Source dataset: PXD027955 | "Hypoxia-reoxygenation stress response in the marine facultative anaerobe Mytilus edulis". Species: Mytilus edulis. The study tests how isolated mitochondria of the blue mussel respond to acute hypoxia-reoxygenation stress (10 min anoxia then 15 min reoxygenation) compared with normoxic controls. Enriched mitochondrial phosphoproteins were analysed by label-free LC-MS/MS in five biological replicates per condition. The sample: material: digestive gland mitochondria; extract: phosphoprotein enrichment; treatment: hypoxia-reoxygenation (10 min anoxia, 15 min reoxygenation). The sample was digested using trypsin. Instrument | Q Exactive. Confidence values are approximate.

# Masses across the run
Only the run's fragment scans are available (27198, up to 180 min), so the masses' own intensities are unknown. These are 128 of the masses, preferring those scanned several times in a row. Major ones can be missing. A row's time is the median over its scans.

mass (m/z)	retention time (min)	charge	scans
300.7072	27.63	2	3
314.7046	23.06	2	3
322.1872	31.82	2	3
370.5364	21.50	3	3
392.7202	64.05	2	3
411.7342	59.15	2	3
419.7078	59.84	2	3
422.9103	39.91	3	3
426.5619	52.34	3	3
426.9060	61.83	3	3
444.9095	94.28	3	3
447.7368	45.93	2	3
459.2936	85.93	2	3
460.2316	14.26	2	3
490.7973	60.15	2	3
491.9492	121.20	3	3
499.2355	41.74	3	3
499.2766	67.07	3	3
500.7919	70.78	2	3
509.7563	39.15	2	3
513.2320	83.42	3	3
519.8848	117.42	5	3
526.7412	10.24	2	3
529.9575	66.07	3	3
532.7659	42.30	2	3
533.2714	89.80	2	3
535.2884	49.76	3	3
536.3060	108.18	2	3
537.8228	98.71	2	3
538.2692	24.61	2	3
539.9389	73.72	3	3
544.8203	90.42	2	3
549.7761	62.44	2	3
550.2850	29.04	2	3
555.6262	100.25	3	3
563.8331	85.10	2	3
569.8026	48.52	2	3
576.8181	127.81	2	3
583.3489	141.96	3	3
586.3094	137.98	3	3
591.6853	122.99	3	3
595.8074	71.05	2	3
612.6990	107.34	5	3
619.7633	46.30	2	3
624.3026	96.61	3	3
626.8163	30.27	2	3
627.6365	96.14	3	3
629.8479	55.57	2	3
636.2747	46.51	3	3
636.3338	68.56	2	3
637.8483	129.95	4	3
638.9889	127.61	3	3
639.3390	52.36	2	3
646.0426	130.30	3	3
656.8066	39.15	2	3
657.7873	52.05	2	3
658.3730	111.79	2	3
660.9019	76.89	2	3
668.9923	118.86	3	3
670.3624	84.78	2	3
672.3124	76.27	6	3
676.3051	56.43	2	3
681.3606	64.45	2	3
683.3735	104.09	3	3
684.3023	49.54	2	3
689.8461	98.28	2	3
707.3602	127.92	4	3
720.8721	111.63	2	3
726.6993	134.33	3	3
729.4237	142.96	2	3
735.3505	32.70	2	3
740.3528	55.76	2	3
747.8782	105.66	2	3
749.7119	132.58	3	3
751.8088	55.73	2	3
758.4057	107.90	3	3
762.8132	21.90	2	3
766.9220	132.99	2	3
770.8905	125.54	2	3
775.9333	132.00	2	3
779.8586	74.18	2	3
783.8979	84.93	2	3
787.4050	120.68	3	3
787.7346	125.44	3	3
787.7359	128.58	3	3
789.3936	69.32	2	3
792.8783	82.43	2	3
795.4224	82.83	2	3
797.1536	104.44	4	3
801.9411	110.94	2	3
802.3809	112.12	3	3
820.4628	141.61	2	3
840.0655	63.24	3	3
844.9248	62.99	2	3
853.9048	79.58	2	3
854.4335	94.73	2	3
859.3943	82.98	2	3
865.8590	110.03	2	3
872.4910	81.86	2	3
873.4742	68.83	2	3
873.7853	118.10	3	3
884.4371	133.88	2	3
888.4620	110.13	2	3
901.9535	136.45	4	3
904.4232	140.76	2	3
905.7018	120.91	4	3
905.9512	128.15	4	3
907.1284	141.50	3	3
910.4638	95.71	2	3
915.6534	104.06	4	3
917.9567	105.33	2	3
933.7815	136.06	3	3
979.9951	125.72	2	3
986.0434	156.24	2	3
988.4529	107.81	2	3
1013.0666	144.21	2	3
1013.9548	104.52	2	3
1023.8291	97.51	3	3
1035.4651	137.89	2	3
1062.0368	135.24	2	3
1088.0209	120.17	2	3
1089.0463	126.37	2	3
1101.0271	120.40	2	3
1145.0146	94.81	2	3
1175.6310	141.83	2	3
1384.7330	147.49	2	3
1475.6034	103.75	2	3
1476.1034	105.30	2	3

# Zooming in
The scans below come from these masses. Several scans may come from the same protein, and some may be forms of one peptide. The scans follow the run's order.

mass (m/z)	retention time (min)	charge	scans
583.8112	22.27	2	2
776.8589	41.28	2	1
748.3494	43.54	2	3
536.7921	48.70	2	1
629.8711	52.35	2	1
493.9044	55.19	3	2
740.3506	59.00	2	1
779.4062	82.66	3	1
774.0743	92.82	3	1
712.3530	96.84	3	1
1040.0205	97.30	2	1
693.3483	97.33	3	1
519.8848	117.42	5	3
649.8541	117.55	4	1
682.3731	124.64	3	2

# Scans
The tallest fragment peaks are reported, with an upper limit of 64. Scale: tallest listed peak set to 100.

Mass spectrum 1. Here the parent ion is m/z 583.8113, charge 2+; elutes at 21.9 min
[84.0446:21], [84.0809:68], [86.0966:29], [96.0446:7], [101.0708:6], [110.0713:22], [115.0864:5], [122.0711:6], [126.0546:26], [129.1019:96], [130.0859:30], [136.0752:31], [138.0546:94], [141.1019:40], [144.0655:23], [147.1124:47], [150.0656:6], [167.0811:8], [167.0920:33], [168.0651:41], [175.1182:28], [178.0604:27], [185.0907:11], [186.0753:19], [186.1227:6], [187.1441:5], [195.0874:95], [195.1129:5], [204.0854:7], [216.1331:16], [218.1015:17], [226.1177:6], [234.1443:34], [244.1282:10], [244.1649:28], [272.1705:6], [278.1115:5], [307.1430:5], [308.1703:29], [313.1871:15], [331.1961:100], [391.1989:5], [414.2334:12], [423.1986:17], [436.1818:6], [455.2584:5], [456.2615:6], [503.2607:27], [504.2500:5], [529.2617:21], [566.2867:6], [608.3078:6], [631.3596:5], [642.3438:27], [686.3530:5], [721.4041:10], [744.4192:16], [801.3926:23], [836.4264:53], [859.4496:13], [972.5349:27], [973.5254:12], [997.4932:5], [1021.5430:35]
Annotated peaks: 147.1124: y1 | 234.1443: y2 | 331.1961: y3 | 744.4192: y6 | 859.4496: y7 | 972.5349: y8 | 195.0874: b2 | 308.1703: b3 | 423.1986: b4 | 608.3078: b5 | 721.4041: b6 | 836.4264: b7 | 129.1019: y1-18 | 130.0859: y1-17 | 216.1331: y2-18 | 313.1871: y3-18 | 167.0920: a2 | 167.0811: PS-18 internal | 185.0907: PS internal | 414.2334: LDK[Carbamidomethyl] internal | 529.2617: DK[Carbamidomethyl]LD internal | 84.0809: imm. K-17 | 86.0966: imm. L/I | 110.0713: imm. H
Candidates, best first: {"GHLDK[Carbamidomethyl]LDPSK": "90%"}

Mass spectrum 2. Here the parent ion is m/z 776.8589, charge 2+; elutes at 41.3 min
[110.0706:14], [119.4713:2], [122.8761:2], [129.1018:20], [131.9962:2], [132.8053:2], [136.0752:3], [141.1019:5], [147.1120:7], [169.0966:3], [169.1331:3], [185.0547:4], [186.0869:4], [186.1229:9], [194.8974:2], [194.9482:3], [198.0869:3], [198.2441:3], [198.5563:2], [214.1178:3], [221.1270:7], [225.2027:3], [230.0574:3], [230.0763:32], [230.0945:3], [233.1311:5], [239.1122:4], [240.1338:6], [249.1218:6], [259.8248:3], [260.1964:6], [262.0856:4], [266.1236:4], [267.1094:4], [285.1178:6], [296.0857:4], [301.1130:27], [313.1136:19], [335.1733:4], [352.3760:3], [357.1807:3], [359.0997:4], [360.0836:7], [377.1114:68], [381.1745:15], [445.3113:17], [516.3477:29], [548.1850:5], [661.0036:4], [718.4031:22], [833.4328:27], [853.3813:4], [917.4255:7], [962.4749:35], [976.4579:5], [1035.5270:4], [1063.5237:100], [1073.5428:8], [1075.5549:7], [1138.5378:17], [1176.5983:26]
Annotated peaks: 147.1120: y1 | 260.1964: y2 | 445.3113: y3 | 516.3477: y4 | 718.4031: y6 | 833.4328: y7 | 962.4749: y8 | 1063.5237: y9 | 1176.5983: y10 | 230.0763: b2 | 377.1114: b3 | 129.1018: y1-18 | 313.1136: b3-64 | 359.0997: b3-18 | 360.0836: b3-17 | 262.0856: NM[Oxidation] internal
Candidates, best first: {"DNM[Oxidation]ITEDSDAK[Carbamidomethyl]LK": "90%"}

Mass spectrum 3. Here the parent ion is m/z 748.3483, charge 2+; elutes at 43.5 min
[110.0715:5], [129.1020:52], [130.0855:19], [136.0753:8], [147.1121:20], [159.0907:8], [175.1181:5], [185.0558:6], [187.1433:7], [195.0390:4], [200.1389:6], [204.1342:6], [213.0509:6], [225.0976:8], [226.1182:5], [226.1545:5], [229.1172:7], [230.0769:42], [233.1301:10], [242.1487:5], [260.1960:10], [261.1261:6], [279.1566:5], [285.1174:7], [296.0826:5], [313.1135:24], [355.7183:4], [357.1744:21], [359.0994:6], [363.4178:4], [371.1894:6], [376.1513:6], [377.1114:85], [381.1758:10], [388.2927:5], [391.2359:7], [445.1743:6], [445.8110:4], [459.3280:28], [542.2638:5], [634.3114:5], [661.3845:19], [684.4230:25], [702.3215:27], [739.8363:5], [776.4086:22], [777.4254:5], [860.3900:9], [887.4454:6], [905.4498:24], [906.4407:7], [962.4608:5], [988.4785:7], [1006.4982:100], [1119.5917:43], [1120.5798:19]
Against scan 2, the neutral mass is about 57.02 Da lighter. The peaks in common include that scan's b2, b3, y1 and y2. Shifted by that mass: scan 2's y3 to 388.2927, y4 to 459.3280, y6 to 661.3845, y7 to 776.4086, y8 to 905.4498.
Annotated peaks: 147.1121: y1 | 260.1960: y2 | 388.2927: y3 | 459.3280: y4 | 661.3845: y6 | 776.4086: y7 | 905.4498: y8 | 1006.4982: y9 | 1119.5917: y10 | 230.0769: b2 | 377.1114: b3 | 129.1020: y1-18 | 130.0855: y1-17 | 887.4454: y8-18 | 988.4785: y9-18 | 213.0509: b2-17 | 313.1135: b3-64 | 359.0994: b3-18 | 739.8363: parent-17(2+) | 200.1389: AK internal | 233.1301: M[Oxidation]I-28 internal | 261.1261: M[Oxidation]I internal
Candidates, best first: {"DNM[Oxidation]ITEDSDAKLK": "99%"}

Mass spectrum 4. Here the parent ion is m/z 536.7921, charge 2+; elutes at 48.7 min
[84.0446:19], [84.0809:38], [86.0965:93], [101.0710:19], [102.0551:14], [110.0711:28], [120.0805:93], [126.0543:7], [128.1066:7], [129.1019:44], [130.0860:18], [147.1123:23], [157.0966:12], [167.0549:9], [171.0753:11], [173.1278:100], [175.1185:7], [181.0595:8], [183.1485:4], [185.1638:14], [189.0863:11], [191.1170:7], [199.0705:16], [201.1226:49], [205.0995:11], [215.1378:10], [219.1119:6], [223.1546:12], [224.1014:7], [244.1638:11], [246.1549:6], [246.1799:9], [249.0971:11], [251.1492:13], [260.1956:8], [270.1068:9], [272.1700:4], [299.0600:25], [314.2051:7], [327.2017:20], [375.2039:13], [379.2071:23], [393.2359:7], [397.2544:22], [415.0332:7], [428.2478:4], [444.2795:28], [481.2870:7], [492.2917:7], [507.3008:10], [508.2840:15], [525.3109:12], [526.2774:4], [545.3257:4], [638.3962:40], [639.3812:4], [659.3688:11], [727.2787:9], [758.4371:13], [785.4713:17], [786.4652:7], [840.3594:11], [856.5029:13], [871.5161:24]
Annotated peaks: 147.1123: y1 | 260.1956: y2 | 397.2544: y3 | 525.3109: y4 | 638.3962: y5 | 785.4713: y6 | 393.2359: y6(2+) | 856.5029: y7 | 129.1019: y1-18 | 130.0860: y1-17 | 507.3008: y4-18 | 508.2840: y4-17 | 199.0705: b2-18 | 270.1068: b3-18 | 102.0551: a1 | 189.0863: a2 | 379.2071: LQH internal | 492.2917: LQHI internal | 526.2774: FLQH internal | 84.0446: imm. E-18 | 84.0809: imm. K-17 | 86.0965: imm. L/I | 101.0710: imm. Q | 110.0711: imm. H | 120.0805: imm. F
Candidates, best first: {"ESAFLQHIK": "99%"}

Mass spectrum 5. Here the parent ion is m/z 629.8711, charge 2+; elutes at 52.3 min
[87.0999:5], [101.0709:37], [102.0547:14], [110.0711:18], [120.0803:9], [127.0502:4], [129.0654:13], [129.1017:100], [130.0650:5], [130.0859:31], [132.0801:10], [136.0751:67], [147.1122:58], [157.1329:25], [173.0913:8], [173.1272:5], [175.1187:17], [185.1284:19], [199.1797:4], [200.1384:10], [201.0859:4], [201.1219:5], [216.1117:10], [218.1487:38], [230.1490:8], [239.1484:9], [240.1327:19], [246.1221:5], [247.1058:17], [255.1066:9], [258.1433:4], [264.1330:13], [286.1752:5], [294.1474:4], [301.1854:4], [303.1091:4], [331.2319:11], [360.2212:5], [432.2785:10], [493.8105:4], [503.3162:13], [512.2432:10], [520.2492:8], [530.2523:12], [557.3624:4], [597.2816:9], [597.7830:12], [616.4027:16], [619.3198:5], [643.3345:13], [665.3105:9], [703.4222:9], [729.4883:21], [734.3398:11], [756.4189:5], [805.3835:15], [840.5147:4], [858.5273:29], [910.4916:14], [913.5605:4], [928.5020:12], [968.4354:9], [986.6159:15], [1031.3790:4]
Annotated peaks: 147.1122: y1 | 218.1487: y2 | 331.2319: y3 | 432.2785: y4 | 503.3162: y5 | 616.4027: y6 | 729.4883: y7 | 858.5273: y8 | 986.6159: y9 | 493.8105: y9(2+) | 530.2523: b5 | 643.3345: b6 | 756.4189: b7 | 928.5020: b9 | 129.1017: y1-18 | 130.0859: y1-17 | 200.1384: y2-18 | 201.1219: y2-17 | 840.5147: y8-18 | 127.0502: b2-18 | 255.1066: b3-18 | 512.2432: b5-18 | 910.4916: b9-18 | 286.1752: LAT internal | 101.0709: imm. Q | 102.0547: imm. E
Candidates, best first: {"GSQKELLATIAK": "99%"}
Looks chimeric with: QYYADVC[Carbamidomethyl]AAAK/2 at m/z 630.29, with 360.2212: y4 | 520.2492: y5 | 619.3198: y6 | 734.3398: y7 | 805.3835: y8

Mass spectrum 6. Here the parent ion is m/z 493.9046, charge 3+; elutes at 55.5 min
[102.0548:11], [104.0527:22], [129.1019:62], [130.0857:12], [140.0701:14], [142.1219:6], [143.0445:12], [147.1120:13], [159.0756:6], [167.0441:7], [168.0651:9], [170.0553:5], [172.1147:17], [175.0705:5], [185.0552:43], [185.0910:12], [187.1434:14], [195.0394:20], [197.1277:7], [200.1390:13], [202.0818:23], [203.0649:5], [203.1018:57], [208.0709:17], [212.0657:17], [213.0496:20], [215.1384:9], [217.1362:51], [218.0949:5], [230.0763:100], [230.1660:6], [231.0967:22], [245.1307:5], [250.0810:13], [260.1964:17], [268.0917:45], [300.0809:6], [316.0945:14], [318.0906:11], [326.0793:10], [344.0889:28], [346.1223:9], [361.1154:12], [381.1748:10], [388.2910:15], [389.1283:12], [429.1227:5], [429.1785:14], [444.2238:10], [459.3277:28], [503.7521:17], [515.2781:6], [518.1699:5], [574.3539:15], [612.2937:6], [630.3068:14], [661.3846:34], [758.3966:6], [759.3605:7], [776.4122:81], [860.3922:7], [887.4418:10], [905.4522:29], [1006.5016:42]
Against scan 3, this peptide measures about 15.99 Da lighter. The peaks in common include that scan's y1, y2, y3, y4, y6, y7, y8 and y9. Shifted by that mass: that scan's b3 to 361.1154.
Annotated peaks: 147.1120: y1 | 260.1964: y2 | 388.2910: y3 | 459.3277: y4 | 230.1660: y4(2+) | 574.3539: y5 | 661.3846: y6 | 776.4122: y7 | 905.4522: y8 | 1006.5016: y9 | 503.7521: y9(2+) | 230.0763: b2 | 361.1154: b3 | 129.1019: y1-18 | 130.0857: y1-17 | 758.3966: y7-18 | 887.4418: y8-18 | 444.2238: y8-18(2+) | 212.0657: b2-18 | 213.0496: b2-17 | 344.0889: b3-17 | 202.0818: a2 | 175.0705: DS-28 internal | 185.0552: DS-18 internal | 187.1434: IT-28 internal | 197.1277: IT-18 internal | 200.1390: AK internal | 203.0649: DS internal | 203.1018: TE-28 internal | 215.1384: IT internal | 217.1362: MI-28 internal | 231.0967: TE internal | 245.1307: MI internal | 300.0809: DSD-18 internal | 318.0906: DSD internal | 346.1223: TED internal | 389.1283: DSDA internal | 102.0548: imm. E | 104.0527: imm. M
Candidates, best first: {"DNMITEDSDAKLK": "99%"}

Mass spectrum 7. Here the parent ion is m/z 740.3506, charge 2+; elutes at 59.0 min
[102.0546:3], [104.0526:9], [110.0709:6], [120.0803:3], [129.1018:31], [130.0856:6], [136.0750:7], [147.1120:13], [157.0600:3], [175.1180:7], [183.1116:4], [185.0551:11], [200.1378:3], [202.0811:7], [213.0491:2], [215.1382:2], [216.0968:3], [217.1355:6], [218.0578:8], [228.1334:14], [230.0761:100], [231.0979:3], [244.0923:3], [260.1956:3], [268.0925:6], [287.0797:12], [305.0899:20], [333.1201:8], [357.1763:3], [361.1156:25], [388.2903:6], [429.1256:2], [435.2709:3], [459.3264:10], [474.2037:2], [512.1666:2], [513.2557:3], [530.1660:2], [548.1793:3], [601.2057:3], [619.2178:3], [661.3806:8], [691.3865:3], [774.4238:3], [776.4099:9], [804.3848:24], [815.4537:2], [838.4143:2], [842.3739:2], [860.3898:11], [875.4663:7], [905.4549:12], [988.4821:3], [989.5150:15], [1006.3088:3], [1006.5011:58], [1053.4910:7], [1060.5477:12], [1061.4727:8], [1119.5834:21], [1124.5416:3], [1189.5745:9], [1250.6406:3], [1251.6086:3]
The same neutral mass as scan 6, in a different charge state, but 4 min later. Shared peaks include scan 6's y1, y2, y3, y4, y6, y7, y8 and y9.
Annotated peaks: 147.1120: y1 | 260.1956: y2 | 388.2903: y3 | 459.3264: y4 | 661.3806: y6 | 776.4099: y7 | 905.4549: y8 | 1006.5011: y9 | 1119.5834: y10 | 230.0761: b2 | 361.1156: b3 | 474.2037: b4 | 129.1018: y1-18 | 130.0856: y1-17 | 988.4821: y9-18 | 213.0491: b2-17 | 202.0811: a2 | 333.1201: a3 | 200.1378: AK internal | 215.1382: IT internal | 231.0979: TE internal | 102.0546: imm. E | 104.0526: imm. M
Candidates, best first: {"DNMITEDSDAKLK": "99%"}
Looks chimeric with: LNEANTM[Oxidation]QQFLR/2 at m/z 740.86, with 175.1180: y1 | 228.1334: b2 | 357.1763: b3 | 435.2709: y3 | 691.3865: y5 | 838.4143: y6 | 1124.5416: y9

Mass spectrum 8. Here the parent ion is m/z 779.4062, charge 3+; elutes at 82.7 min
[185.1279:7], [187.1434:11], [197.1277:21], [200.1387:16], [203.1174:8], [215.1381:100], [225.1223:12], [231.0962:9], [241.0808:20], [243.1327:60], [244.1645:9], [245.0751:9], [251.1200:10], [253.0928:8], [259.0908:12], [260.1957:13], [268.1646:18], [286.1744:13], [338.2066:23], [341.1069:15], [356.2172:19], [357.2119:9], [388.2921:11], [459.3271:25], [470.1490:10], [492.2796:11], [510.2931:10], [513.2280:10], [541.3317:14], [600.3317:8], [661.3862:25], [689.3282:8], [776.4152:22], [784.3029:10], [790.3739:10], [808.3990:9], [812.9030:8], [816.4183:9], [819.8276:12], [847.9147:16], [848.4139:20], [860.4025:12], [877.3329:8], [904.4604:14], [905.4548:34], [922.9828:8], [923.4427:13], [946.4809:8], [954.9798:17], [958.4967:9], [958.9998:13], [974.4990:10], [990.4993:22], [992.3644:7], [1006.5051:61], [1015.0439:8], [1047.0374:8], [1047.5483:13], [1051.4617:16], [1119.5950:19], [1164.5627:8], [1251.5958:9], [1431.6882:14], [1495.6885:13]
Annotated peaks: 260.1957: y2 | 388.2921: y3 | 459.3271: y4 | 661.3862: y6 | 776.4152: y7 | 905.4548: y8 | 1006.5051: y9 | 1119.5950: y10 | 1495.6885: y13 | 847.9147: y15(2+) | 904.4604: y16(2+) | 954.9798: y17(2+) | 990.4993: y18(2+) | 1047.0374: y19(2+) | 243.1327: b2 | 356.2172: b3 | 1431.6882: y13-64 | 922.9828: y17-64(2+) | 958.4967: y18-64(2+) | 1015.0439: y19-64(2+) | 225.1223: b2-18 | 338.2066: b3-18 | 510.2931: b5-18 | 215.1381: a2 | 185.1279: LA internal | 200.1387: AK internal | 231.0962: TE internal | 245.0751: ED internal | 268.1646: LAT-18 internal | 286.1744: LAT internal | 357.2119: ATIA internal | 848.4139: y15(2+) M+1 | 958.9998: y18-64(2+) M+1 | 1047.5483: y19(2+) M+1
Candidates, best first: {"ELLATIAKDNM[Oxidation]ITEDSDAKLK via the M+1 peak": "99%"}

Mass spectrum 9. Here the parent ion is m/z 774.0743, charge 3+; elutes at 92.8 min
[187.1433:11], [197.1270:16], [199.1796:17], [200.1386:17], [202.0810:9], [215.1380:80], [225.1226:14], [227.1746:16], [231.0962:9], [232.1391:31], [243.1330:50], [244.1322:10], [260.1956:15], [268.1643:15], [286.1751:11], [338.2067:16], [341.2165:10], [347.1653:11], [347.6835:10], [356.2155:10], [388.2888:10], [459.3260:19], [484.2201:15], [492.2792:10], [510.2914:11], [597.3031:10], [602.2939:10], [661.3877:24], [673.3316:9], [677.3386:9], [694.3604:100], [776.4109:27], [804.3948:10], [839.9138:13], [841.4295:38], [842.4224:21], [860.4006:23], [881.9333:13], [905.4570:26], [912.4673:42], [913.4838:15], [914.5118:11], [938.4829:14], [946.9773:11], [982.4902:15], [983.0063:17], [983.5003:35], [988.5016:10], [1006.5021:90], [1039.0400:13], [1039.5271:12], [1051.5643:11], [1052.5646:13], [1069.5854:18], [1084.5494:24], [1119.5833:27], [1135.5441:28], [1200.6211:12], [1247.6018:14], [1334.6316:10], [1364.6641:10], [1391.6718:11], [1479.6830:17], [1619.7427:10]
Annotated peaks: 260.1956: y2 | 388.2888: y3 | 459.3260: y4 | 661.3877: y6 | 776.4109: y7 | 905.4570: y8 | 1006.5021: y9 | 1119.5833: y10 | 1364.6641: y12 | 1479.6830: y13 | 804.3948: y14(2+) | 839.9138: y15(2+) | 946.9773: y17(2+) | 982.4902: y18(2+) | 1039.0400: y19(2+) | 243.1330: b2 | 356.2155: b3 | 1069.5854: b10 | 1200.6211: b11 | 225.1226: b2-18 | 338.2067: b3-18 | 510.2914: b5-18 | 1051.5643: b10-18 | 1052.5646: b10-17 | 215.1380: a2 | 199.1796: LL-28 internal | 200.1386: AK internal | 227.1746: LL internal | 231.0962: TE internal | 268.1643: LAT-18 internal | 286.1751: LAT internal
Candidates, best first: {"ELLATIAKDNMITEDSDAKLK via the M+1 peak": "99%"}

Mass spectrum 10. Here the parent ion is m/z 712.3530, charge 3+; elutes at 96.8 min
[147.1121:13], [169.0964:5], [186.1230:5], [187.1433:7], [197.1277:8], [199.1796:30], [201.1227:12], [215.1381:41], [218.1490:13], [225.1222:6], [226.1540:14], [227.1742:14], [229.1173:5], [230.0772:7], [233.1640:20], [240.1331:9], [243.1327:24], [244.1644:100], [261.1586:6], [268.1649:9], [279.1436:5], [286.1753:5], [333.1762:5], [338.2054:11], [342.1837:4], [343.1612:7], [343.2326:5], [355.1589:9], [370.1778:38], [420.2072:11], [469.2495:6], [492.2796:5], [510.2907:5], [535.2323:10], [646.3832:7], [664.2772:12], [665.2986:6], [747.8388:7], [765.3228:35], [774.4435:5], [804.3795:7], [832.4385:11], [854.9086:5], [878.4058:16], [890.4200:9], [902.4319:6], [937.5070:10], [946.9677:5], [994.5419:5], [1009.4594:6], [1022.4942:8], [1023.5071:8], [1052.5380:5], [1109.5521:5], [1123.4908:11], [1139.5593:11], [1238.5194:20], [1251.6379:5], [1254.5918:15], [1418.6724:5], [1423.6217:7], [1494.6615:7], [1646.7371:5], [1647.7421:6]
Annotated peaks: 147.1121: y1 | 218.1490: y2 | 333.1762: y3 | 420.2072: y4 | 535.2323: y5 | 664.2772: y6 | 765.3228: y7 | 878.4058: y8 | 1123.4908: y10 | 1238.5194: y11 | 1423.6217: y12 | 1494.6615: y13 | 747.8388: y13(2+) | 804.3795: y14(2+) | 854.9086: y15(2+) | 890.4200: y16(2+) | 946.9677: y17(2+) | 243.1327: b2 | 201.1227: y2-17 | 225.1222: b2-18 | 338.2054: b3-18 | 510.2907: b5-18 | 994.5419: b9-18 | 215.1381: a2 | 199.1796: LL-28 internal | 227.1742: LL internal | 230.0772: DN internal | 268.1649: LAT-18 internal | 286.1753: LAT internal
Candidates, best first: {"ELLATIAK[Carbamidomethyl]DNMITEDSDAK": "90%"}

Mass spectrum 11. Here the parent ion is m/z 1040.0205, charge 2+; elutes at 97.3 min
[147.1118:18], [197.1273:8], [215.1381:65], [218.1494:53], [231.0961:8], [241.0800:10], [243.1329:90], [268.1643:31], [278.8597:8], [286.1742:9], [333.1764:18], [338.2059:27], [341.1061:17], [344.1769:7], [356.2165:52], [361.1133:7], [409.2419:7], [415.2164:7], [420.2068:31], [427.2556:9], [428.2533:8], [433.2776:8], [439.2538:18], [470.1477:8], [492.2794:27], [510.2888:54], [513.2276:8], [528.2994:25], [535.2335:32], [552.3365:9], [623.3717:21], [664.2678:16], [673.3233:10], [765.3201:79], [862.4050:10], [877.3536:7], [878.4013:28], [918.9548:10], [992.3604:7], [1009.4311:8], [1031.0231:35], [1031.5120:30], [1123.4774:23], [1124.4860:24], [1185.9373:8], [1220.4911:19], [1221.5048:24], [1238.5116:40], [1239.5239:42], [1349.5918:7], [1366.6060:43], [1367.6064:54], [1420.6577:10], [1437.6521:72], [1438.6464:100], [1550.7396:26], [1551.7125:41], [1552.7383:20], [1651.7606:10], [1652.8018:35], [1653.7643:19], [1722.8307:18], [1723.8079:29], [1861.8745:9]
Annotated peaks: 147.1118: y1 | 218.1494: y2 | 333.1764: y3 | 420.2068: y4 | 535.2335: y5 | 664.2678: y6 | 765.3201: y7 | 878.4013: y8 | 1009.4311: y9 | 1123.4774: y10 | 1238.5116: y11 | 1366.6060: y12 | 1437.6521: y13 | 1550.7396: y14 | 1651.7606: y15 | 1722.8307: y16 | 243.1329: b2 | 356.2165: b3 | 427.2556: b4 | 528.2994: b5 | 1220.4911: y11-18 | 1221.5048: y11-17 | 1349.5918: y12-17 | 338.2059: b3-18 | 409.2419: b4-18 | 510.2888: b5-18 | 623.3717: b6-18 | 215.1381: a2 | 1031.0231: parent-17(2+) | 231.0961: TE internal | 268.1643: LAT-18 internal | 286.1742: LAT internal | 344.1769: ITE internal | 361.1133: DNM internal | 1124.4860: y10 M+1 | 1239.5239: y11 M+1 | 1367.6064: y12 M+1 | 1438.6464: y13 M+1
Candidates, best first: {"ELLATIAKDNMITEDSDAK via the M+1 peak": "99%"}

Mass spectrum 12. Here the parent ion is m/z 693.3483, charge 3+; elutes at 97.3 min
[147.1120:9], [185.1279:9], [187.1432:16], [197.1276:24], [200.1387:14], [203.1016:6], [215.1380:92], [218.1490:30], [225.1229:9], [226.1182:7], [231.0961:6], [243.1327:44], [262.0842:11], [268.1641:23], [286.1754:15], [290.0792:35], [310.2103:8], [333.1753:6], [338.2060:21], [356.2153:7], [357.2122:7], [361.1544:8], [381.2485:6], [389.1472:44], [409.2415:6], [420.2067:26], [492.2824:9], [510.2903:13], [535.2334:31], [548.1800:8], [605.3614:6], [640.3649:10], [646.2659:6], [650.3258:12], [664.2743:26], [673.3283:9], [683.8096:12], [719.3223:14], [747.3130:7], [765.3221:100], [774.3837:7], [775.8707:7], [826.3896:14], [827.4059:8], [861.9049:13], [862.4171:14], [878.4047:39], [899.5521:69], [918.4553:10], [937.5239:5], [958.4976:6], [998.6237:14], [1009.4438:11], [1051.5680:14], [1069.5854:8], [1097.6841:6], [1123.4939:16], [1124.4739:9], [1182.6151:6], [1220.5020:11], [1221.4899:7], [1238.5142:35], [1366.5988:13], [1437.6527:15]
Compared with scan 10, the neutral mass is about 57.01 Da lighter. The peaks in common include scan 10's y3, y4, y5, y6, y7, y8, y10 and y11. Shifted by that mass, divided by the ion's charge: scan 10's y12 to 1366.5988, y13 to 1437.6527, y13(2+) to 719.3223, y14(2+) to 775.8707, y15(2+) to 826.3896.
Annotated peaks: 147.1120: y1 | 218.1490: y2 | 333.1753: y3 | 420.2067: y4 | 535.2334: y5 | 664.2743: y6 | 765.3221: y7 | 878.4047: y8 | 1009.4438: y9 | 1123.4939: y10 | 1238.5142: y11 | 1366.5988: y12 | 683.8096: y12(2+) | 1437.6527: y13 | 719.3223: y13(2+) | 775.8707: y14(2+) | 826.3896: y15(2+) | 861.9049: y16(2+) | 918.4553: y17(2+) | 243.1327: b2 | 356.2153: b3 | 1069.5854: b10 | 200.1387: y2-18 | 646.2659: y6-18 | 747.3130: y7-18 | 1220.5020: y11-18 | 1221.4899: y11-17 | 225.1229: b2-18 | 338.2060: b3-18 | 409.2415: b4-18 | 510.2903: b5-18 | 937.5239: b9-18 | 1051.5680: b10-18 | 1182.6151: b11-18 | 215.1380: a2 | 185.1279: LA internal | 203.1016: TE-28 internal | 231.0961: TE internal | 268.1641: LAT-18 internal | 286.1754: LAT internal | 357.2122: ATIA internal
Candidates, best first: {"ELLATIAKDNMITEDSDAK": "99%"}
Looks chimeric with: C[Carbamidomethyl]EVVPSAASLLIK/2 at m/z 693.88, with 290.0792: b2 | 389.1472: b3 | 899.5521: y9 | 998.6237: y10 | 1097.6841: y11

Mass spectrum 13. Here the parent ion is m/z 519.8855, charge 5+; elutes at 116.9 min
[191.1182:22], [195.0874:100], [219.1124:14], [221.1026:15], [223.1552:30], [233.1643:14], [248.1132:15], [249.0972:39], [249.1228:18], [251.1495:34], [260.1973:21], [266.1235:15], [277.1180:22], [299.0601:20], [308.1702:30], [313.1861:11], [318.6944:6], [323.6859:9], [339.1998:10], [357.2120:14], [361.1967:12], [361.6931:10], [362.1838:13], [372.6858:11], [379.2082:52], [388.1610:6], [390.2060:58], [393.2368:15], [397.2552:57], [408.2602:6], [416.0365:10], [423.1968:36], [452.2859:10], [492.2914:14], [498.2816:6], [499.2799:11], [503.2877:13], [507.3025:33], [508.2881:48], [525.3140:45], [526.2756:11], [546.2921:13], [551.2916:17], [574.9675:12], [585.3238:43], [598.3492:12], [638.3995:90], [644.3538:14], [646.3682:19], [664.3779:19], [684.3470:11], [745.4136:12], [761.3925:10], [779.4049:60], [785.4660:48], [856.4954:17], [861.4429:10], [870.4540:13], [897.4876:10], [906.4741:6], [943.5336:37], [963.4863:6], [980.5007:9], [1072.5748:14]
Relative to scan 1, the neutral mass is about 1428.78 Da heavier. Shared peaks include that scan's b2, b3 and b4.
Annotated peaks: 260.1973: y2 | 397.2552: y3 | 525.3140: y4 | 638.3995: y5 | 785.4660: y6 | 393.2368: y6(2+) | 856.4954: y7 | 943.5336: y8 | 1072.5748: y9 | 195.0874: b2 | 308.1702: b3 | 423.1968: b4 | 551.2916: b5 | 664.3779: b6 | 779.4049: b7 | 390.2060: b7(2+) | 963.4863: b9 | 546.2921: b10(2+) | 870.4540: b16(2+) | 507.3025: y4-18 | 508.2881: y4-17 | 646.3682: b6-18 | 323.6859: b6-18(2+) | 761.3925: b7-18 | 644.3538: b12-18(2+) | 861.4429: b16-18(2+) | 191.1182: AF-28 internal | 219.1124: AF internal | 223.1552: HL-28 internal | 249.1228: FE-28 internal | 251.1495: HL internal | 266.1235: QH internal | 277.1180: FE internal | 313.1861: PSK internal | 357.2120: LDK internal | 379.2082: LQH internal | 492.2914: LQHI internal | 526.2756: FLQH internal
Candidates, best first: {"GHLDKLDPSKITAFESAFLQHIK": "99%"}

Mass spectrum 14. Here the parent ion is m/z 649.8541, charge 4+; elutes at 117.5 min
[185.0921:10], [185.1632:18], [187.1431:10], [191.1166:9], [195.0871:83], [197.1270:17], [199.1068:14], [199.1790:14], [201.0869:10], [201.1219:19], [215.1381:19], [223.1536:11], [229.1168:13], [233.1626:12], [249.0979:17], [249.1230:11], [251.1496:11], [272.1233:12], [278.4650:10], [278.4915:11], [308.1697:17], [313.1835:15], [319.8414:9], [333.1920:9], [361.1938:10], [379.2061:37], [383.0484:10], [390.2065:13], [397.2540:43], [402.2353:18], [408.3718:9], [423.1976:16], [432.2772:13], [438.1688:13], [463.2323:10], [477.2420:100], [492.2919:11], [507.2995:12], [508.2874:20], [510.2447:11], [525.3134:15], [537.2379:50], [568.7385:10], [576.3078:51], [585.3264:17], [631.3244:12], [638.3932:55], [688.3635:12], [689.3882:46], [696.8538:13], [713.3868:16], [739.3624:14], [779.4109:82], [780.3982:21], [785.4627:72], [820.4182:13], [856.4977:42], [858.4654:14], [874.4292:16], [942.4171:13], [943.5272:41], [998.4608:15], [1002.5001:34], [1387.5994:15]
Annotated peaks: 397.2540: y3 | 525.3134: y4 | 638.3932: y5 | 785.4627: y6 | 856.4977: y7 | 943.5272: y8 | 195.0871: b2 | 308.1697: b3 | 423.1976: b4 | 779.4109: b7 | 390.2065: b7(2+) | 402.2353: b11(3+) | 507.2995: y4-18 | 508.2874: y4-17 | 313.1835: PSK internal | 379.2061: LQH internal | 492.2919: LQHI internal
Candidates, best first: {"GHLDKLDPSKITAFESAFLQHIK via the M+1 peak": "99%"}

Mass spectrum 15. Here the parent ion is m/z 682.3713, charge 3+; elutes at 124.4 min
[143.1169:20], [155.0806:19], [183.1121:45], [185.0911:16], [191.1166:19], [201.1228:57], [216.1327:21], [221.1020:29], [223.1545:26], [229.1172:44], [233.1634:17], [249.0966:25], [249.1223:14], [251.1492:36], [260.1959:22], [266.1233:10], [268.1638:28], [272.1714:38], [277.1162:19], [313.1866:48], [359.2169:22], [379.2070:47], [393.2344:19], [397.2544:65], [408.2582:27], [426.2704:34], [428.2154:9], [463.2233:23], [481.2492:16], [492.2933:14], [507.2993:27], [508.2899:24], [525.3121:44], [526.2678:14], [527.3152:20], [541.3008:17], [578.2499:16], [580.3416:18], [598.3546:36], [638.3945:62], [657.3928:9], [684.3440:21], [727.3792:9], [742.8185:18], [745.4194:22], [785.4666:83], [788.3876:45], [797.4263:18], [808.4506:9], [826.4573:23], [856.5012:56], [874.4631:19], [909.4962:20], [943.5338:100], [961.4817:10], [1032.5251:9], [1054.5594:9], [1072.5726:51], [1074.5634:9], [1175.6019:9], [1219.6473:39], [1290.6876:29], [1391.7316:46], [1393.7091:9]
Relative to scan 13, the neutral mass is about 550.30 Da lighter. Recurring here: that scan's y3, y4, y5, y6, y6(2+), y7, y8 and y9.
Annotated peaks: 260.1959: y2 | 397.2544: y3 | 525.3121: y4 | 638.3945: y5 | 785.4666: y6 | 393.2344: y6(2+) | 856.5012: y7 | 943.5338: y8 | 1072.5726: y9 | 1219.6473: y10 | 1290.6876: y11 | 1391.7316: y12 | 229.1172: b2 | 541.3008: b5 | 826.4573: b8 | 507.2993: y4-18 | 508.2899: y4-17 | 1054.5594: y9-18 | 808.4506: b8-18 | 201.1228: a2 | 185.0911: PS internal | 216.1327: SK internal | 223.1545: HI-28 internal | 249.1223: FE-28 internal | 251.1492: HI internal | 266.1233: QH internal | 277.1162: FE internal | 313.1866: PSK internal | 379.2070: LQH internal | 426.2704: PSKI internal | 428.2154: DPSK internal | 492.2933: LQHI internal | 527.3152: PSKIT internal | 598.3546: PSKITA internal
Candidates, best first: {"LDPSKITAFESAFLQHIK": "99%"}

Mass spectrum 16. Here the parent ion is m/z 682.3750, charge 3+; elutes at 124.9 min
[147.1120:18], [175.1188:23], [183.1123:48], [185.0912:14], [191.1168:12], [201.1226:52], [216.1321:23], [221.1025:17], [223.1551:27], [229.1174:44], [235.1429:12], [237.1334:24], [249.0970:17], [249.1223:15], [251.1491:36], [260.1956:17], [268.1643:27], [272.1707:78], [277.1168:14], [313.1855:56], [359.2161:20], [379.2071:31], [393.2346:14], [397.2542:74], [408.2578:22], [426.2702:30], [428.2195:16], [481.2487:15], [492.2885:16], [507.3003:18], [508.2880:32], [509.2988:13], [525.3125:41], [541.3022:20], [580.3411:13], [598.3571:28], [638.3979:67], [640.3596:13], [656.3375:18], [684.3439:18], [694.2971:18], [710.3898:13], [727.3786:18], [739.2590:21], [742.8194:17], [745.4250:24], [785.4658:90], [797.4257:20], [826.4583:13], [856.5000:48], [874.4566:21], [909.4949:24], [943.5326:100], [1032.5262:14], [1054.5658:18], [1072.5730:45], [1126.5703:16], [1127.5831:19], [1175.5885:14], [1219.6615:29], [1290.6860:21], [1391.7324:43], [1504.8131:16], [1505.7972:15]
Same precursor as scan 15. Shared peaks include that scan's y5, y6, y6(2+), y7, y8, y9, y11 and y12.
Annotated peaks: 147.1120: y1 | 260.1956: y2 | 397.2542: y3 | 525.3125: y4 | 638.3979: y5 | 785.4658: y6 | 393.2346: y6(2+) | 856.5000: y7 | 943.5326: y8 | 1072.5730: y9 | 1290.6860: y11 | 1391.7324: y12 | 1504.8131: y13 | 229.1174: b2 | 541.3022: b5 | 826.4583: b8 | 507.3003: y4-18 | 508.2880: y4-17 | 1054.5658: y9-18 | 201.1226: a2 | 185.0912: PS internal | 216.1321: SK internal | 223.1551: HI-28 internal | 249.1223: FE-28 internal | 251.1491: HI internal | 277.1168: FE internal | 313.1855: PSK internal | 379.2071: LQH internal | 426.2702: PSKI internal | 492.2885: LQHI internal | 598.3571: PSKITA internal
Candidates, best first: {"LDPSKITAFESAFLQHIK": "99%"}

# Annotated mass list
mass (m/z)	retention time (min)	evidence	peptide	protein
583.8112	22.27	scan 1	GHLDK[Carbamidomethyl]LDPSK	ATP synthase subunit alpha (A0A8S3UNN8)
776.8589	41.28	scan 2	DNM[Oxidation]ITEDSDAK[Carbamidomethyl]LK	ATP synthase subunit alpha (A0A8S3UNN8)
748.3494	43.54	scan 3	DNM[Oxidation]ITEDSDAKLK	ATP synthase subunit alpha (A0A8S3UNN8)
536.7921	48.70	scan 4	ESAFLQHIK	ATP synthase subunit alpha (A0A8S3UNN8)
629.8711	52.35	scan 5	GSQKELLATIAK	ATP synthase subunit alpha (A0A8S3UNN8)
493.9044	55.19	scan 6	DNMITEDSDAKLK	ATP synthase subunit alpha (A0A8S3UNN8)
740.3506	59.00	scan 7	DNMITEDSDAKLK	ATP synthase subunit alpha (A0A8S3UNN8)
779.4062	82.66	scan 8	ELLATIAKDNM[Oxidation]ITEDSDAKLK via the M+1 peak	ATP synthase subunit alpha (A0A8S3UNN8)
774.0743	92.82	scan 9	ELLATIAKDNMITEDSDAKLK via the M+1 peak	ATP synthase subunit alpha (A0A8S3UNN8)
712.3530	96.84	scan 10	ELLATIAK[Carbamidomethyl]DNMITEDSDAK	ATP synthase subunit alpha (A0A8S3UNN8)
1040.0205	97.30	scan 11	ELLATIAKDNMITEDSDAK via the M+1 peak	ATP synthase subunit alpha (A0A8S3UNN8)
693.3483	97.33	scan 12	ELLATIAKDNMITEDSDAK	ATP synthase subunit alpha (A0A8S3UNN8)
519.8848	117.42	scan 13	GHLDKLDPSKITAFESAFLQHIK	ATP synthase subunit alpha (A0A8S3UNN8)
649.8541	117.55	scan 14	GHLDKLDPSKITAFESAFLQHIK via the M+1 peak	ATP synthase subunit alpha (A0A8S3UNN8)
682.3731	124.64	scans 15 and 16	LDPSKITAFESAFLQHIK	ATP synthase subunit alpha (A0A8S3UNN8)

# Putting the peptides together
- Scans 1, 2, 3, 4, 5, 6, 7, 8, 9, 10, 11, 12, 13, 14, 15 and 16: 8 peptides of ATP synthase subunit alpha (MEDL_55948, A0A8S3UNN8). These scans cover residues 493-540 of its 552 residues.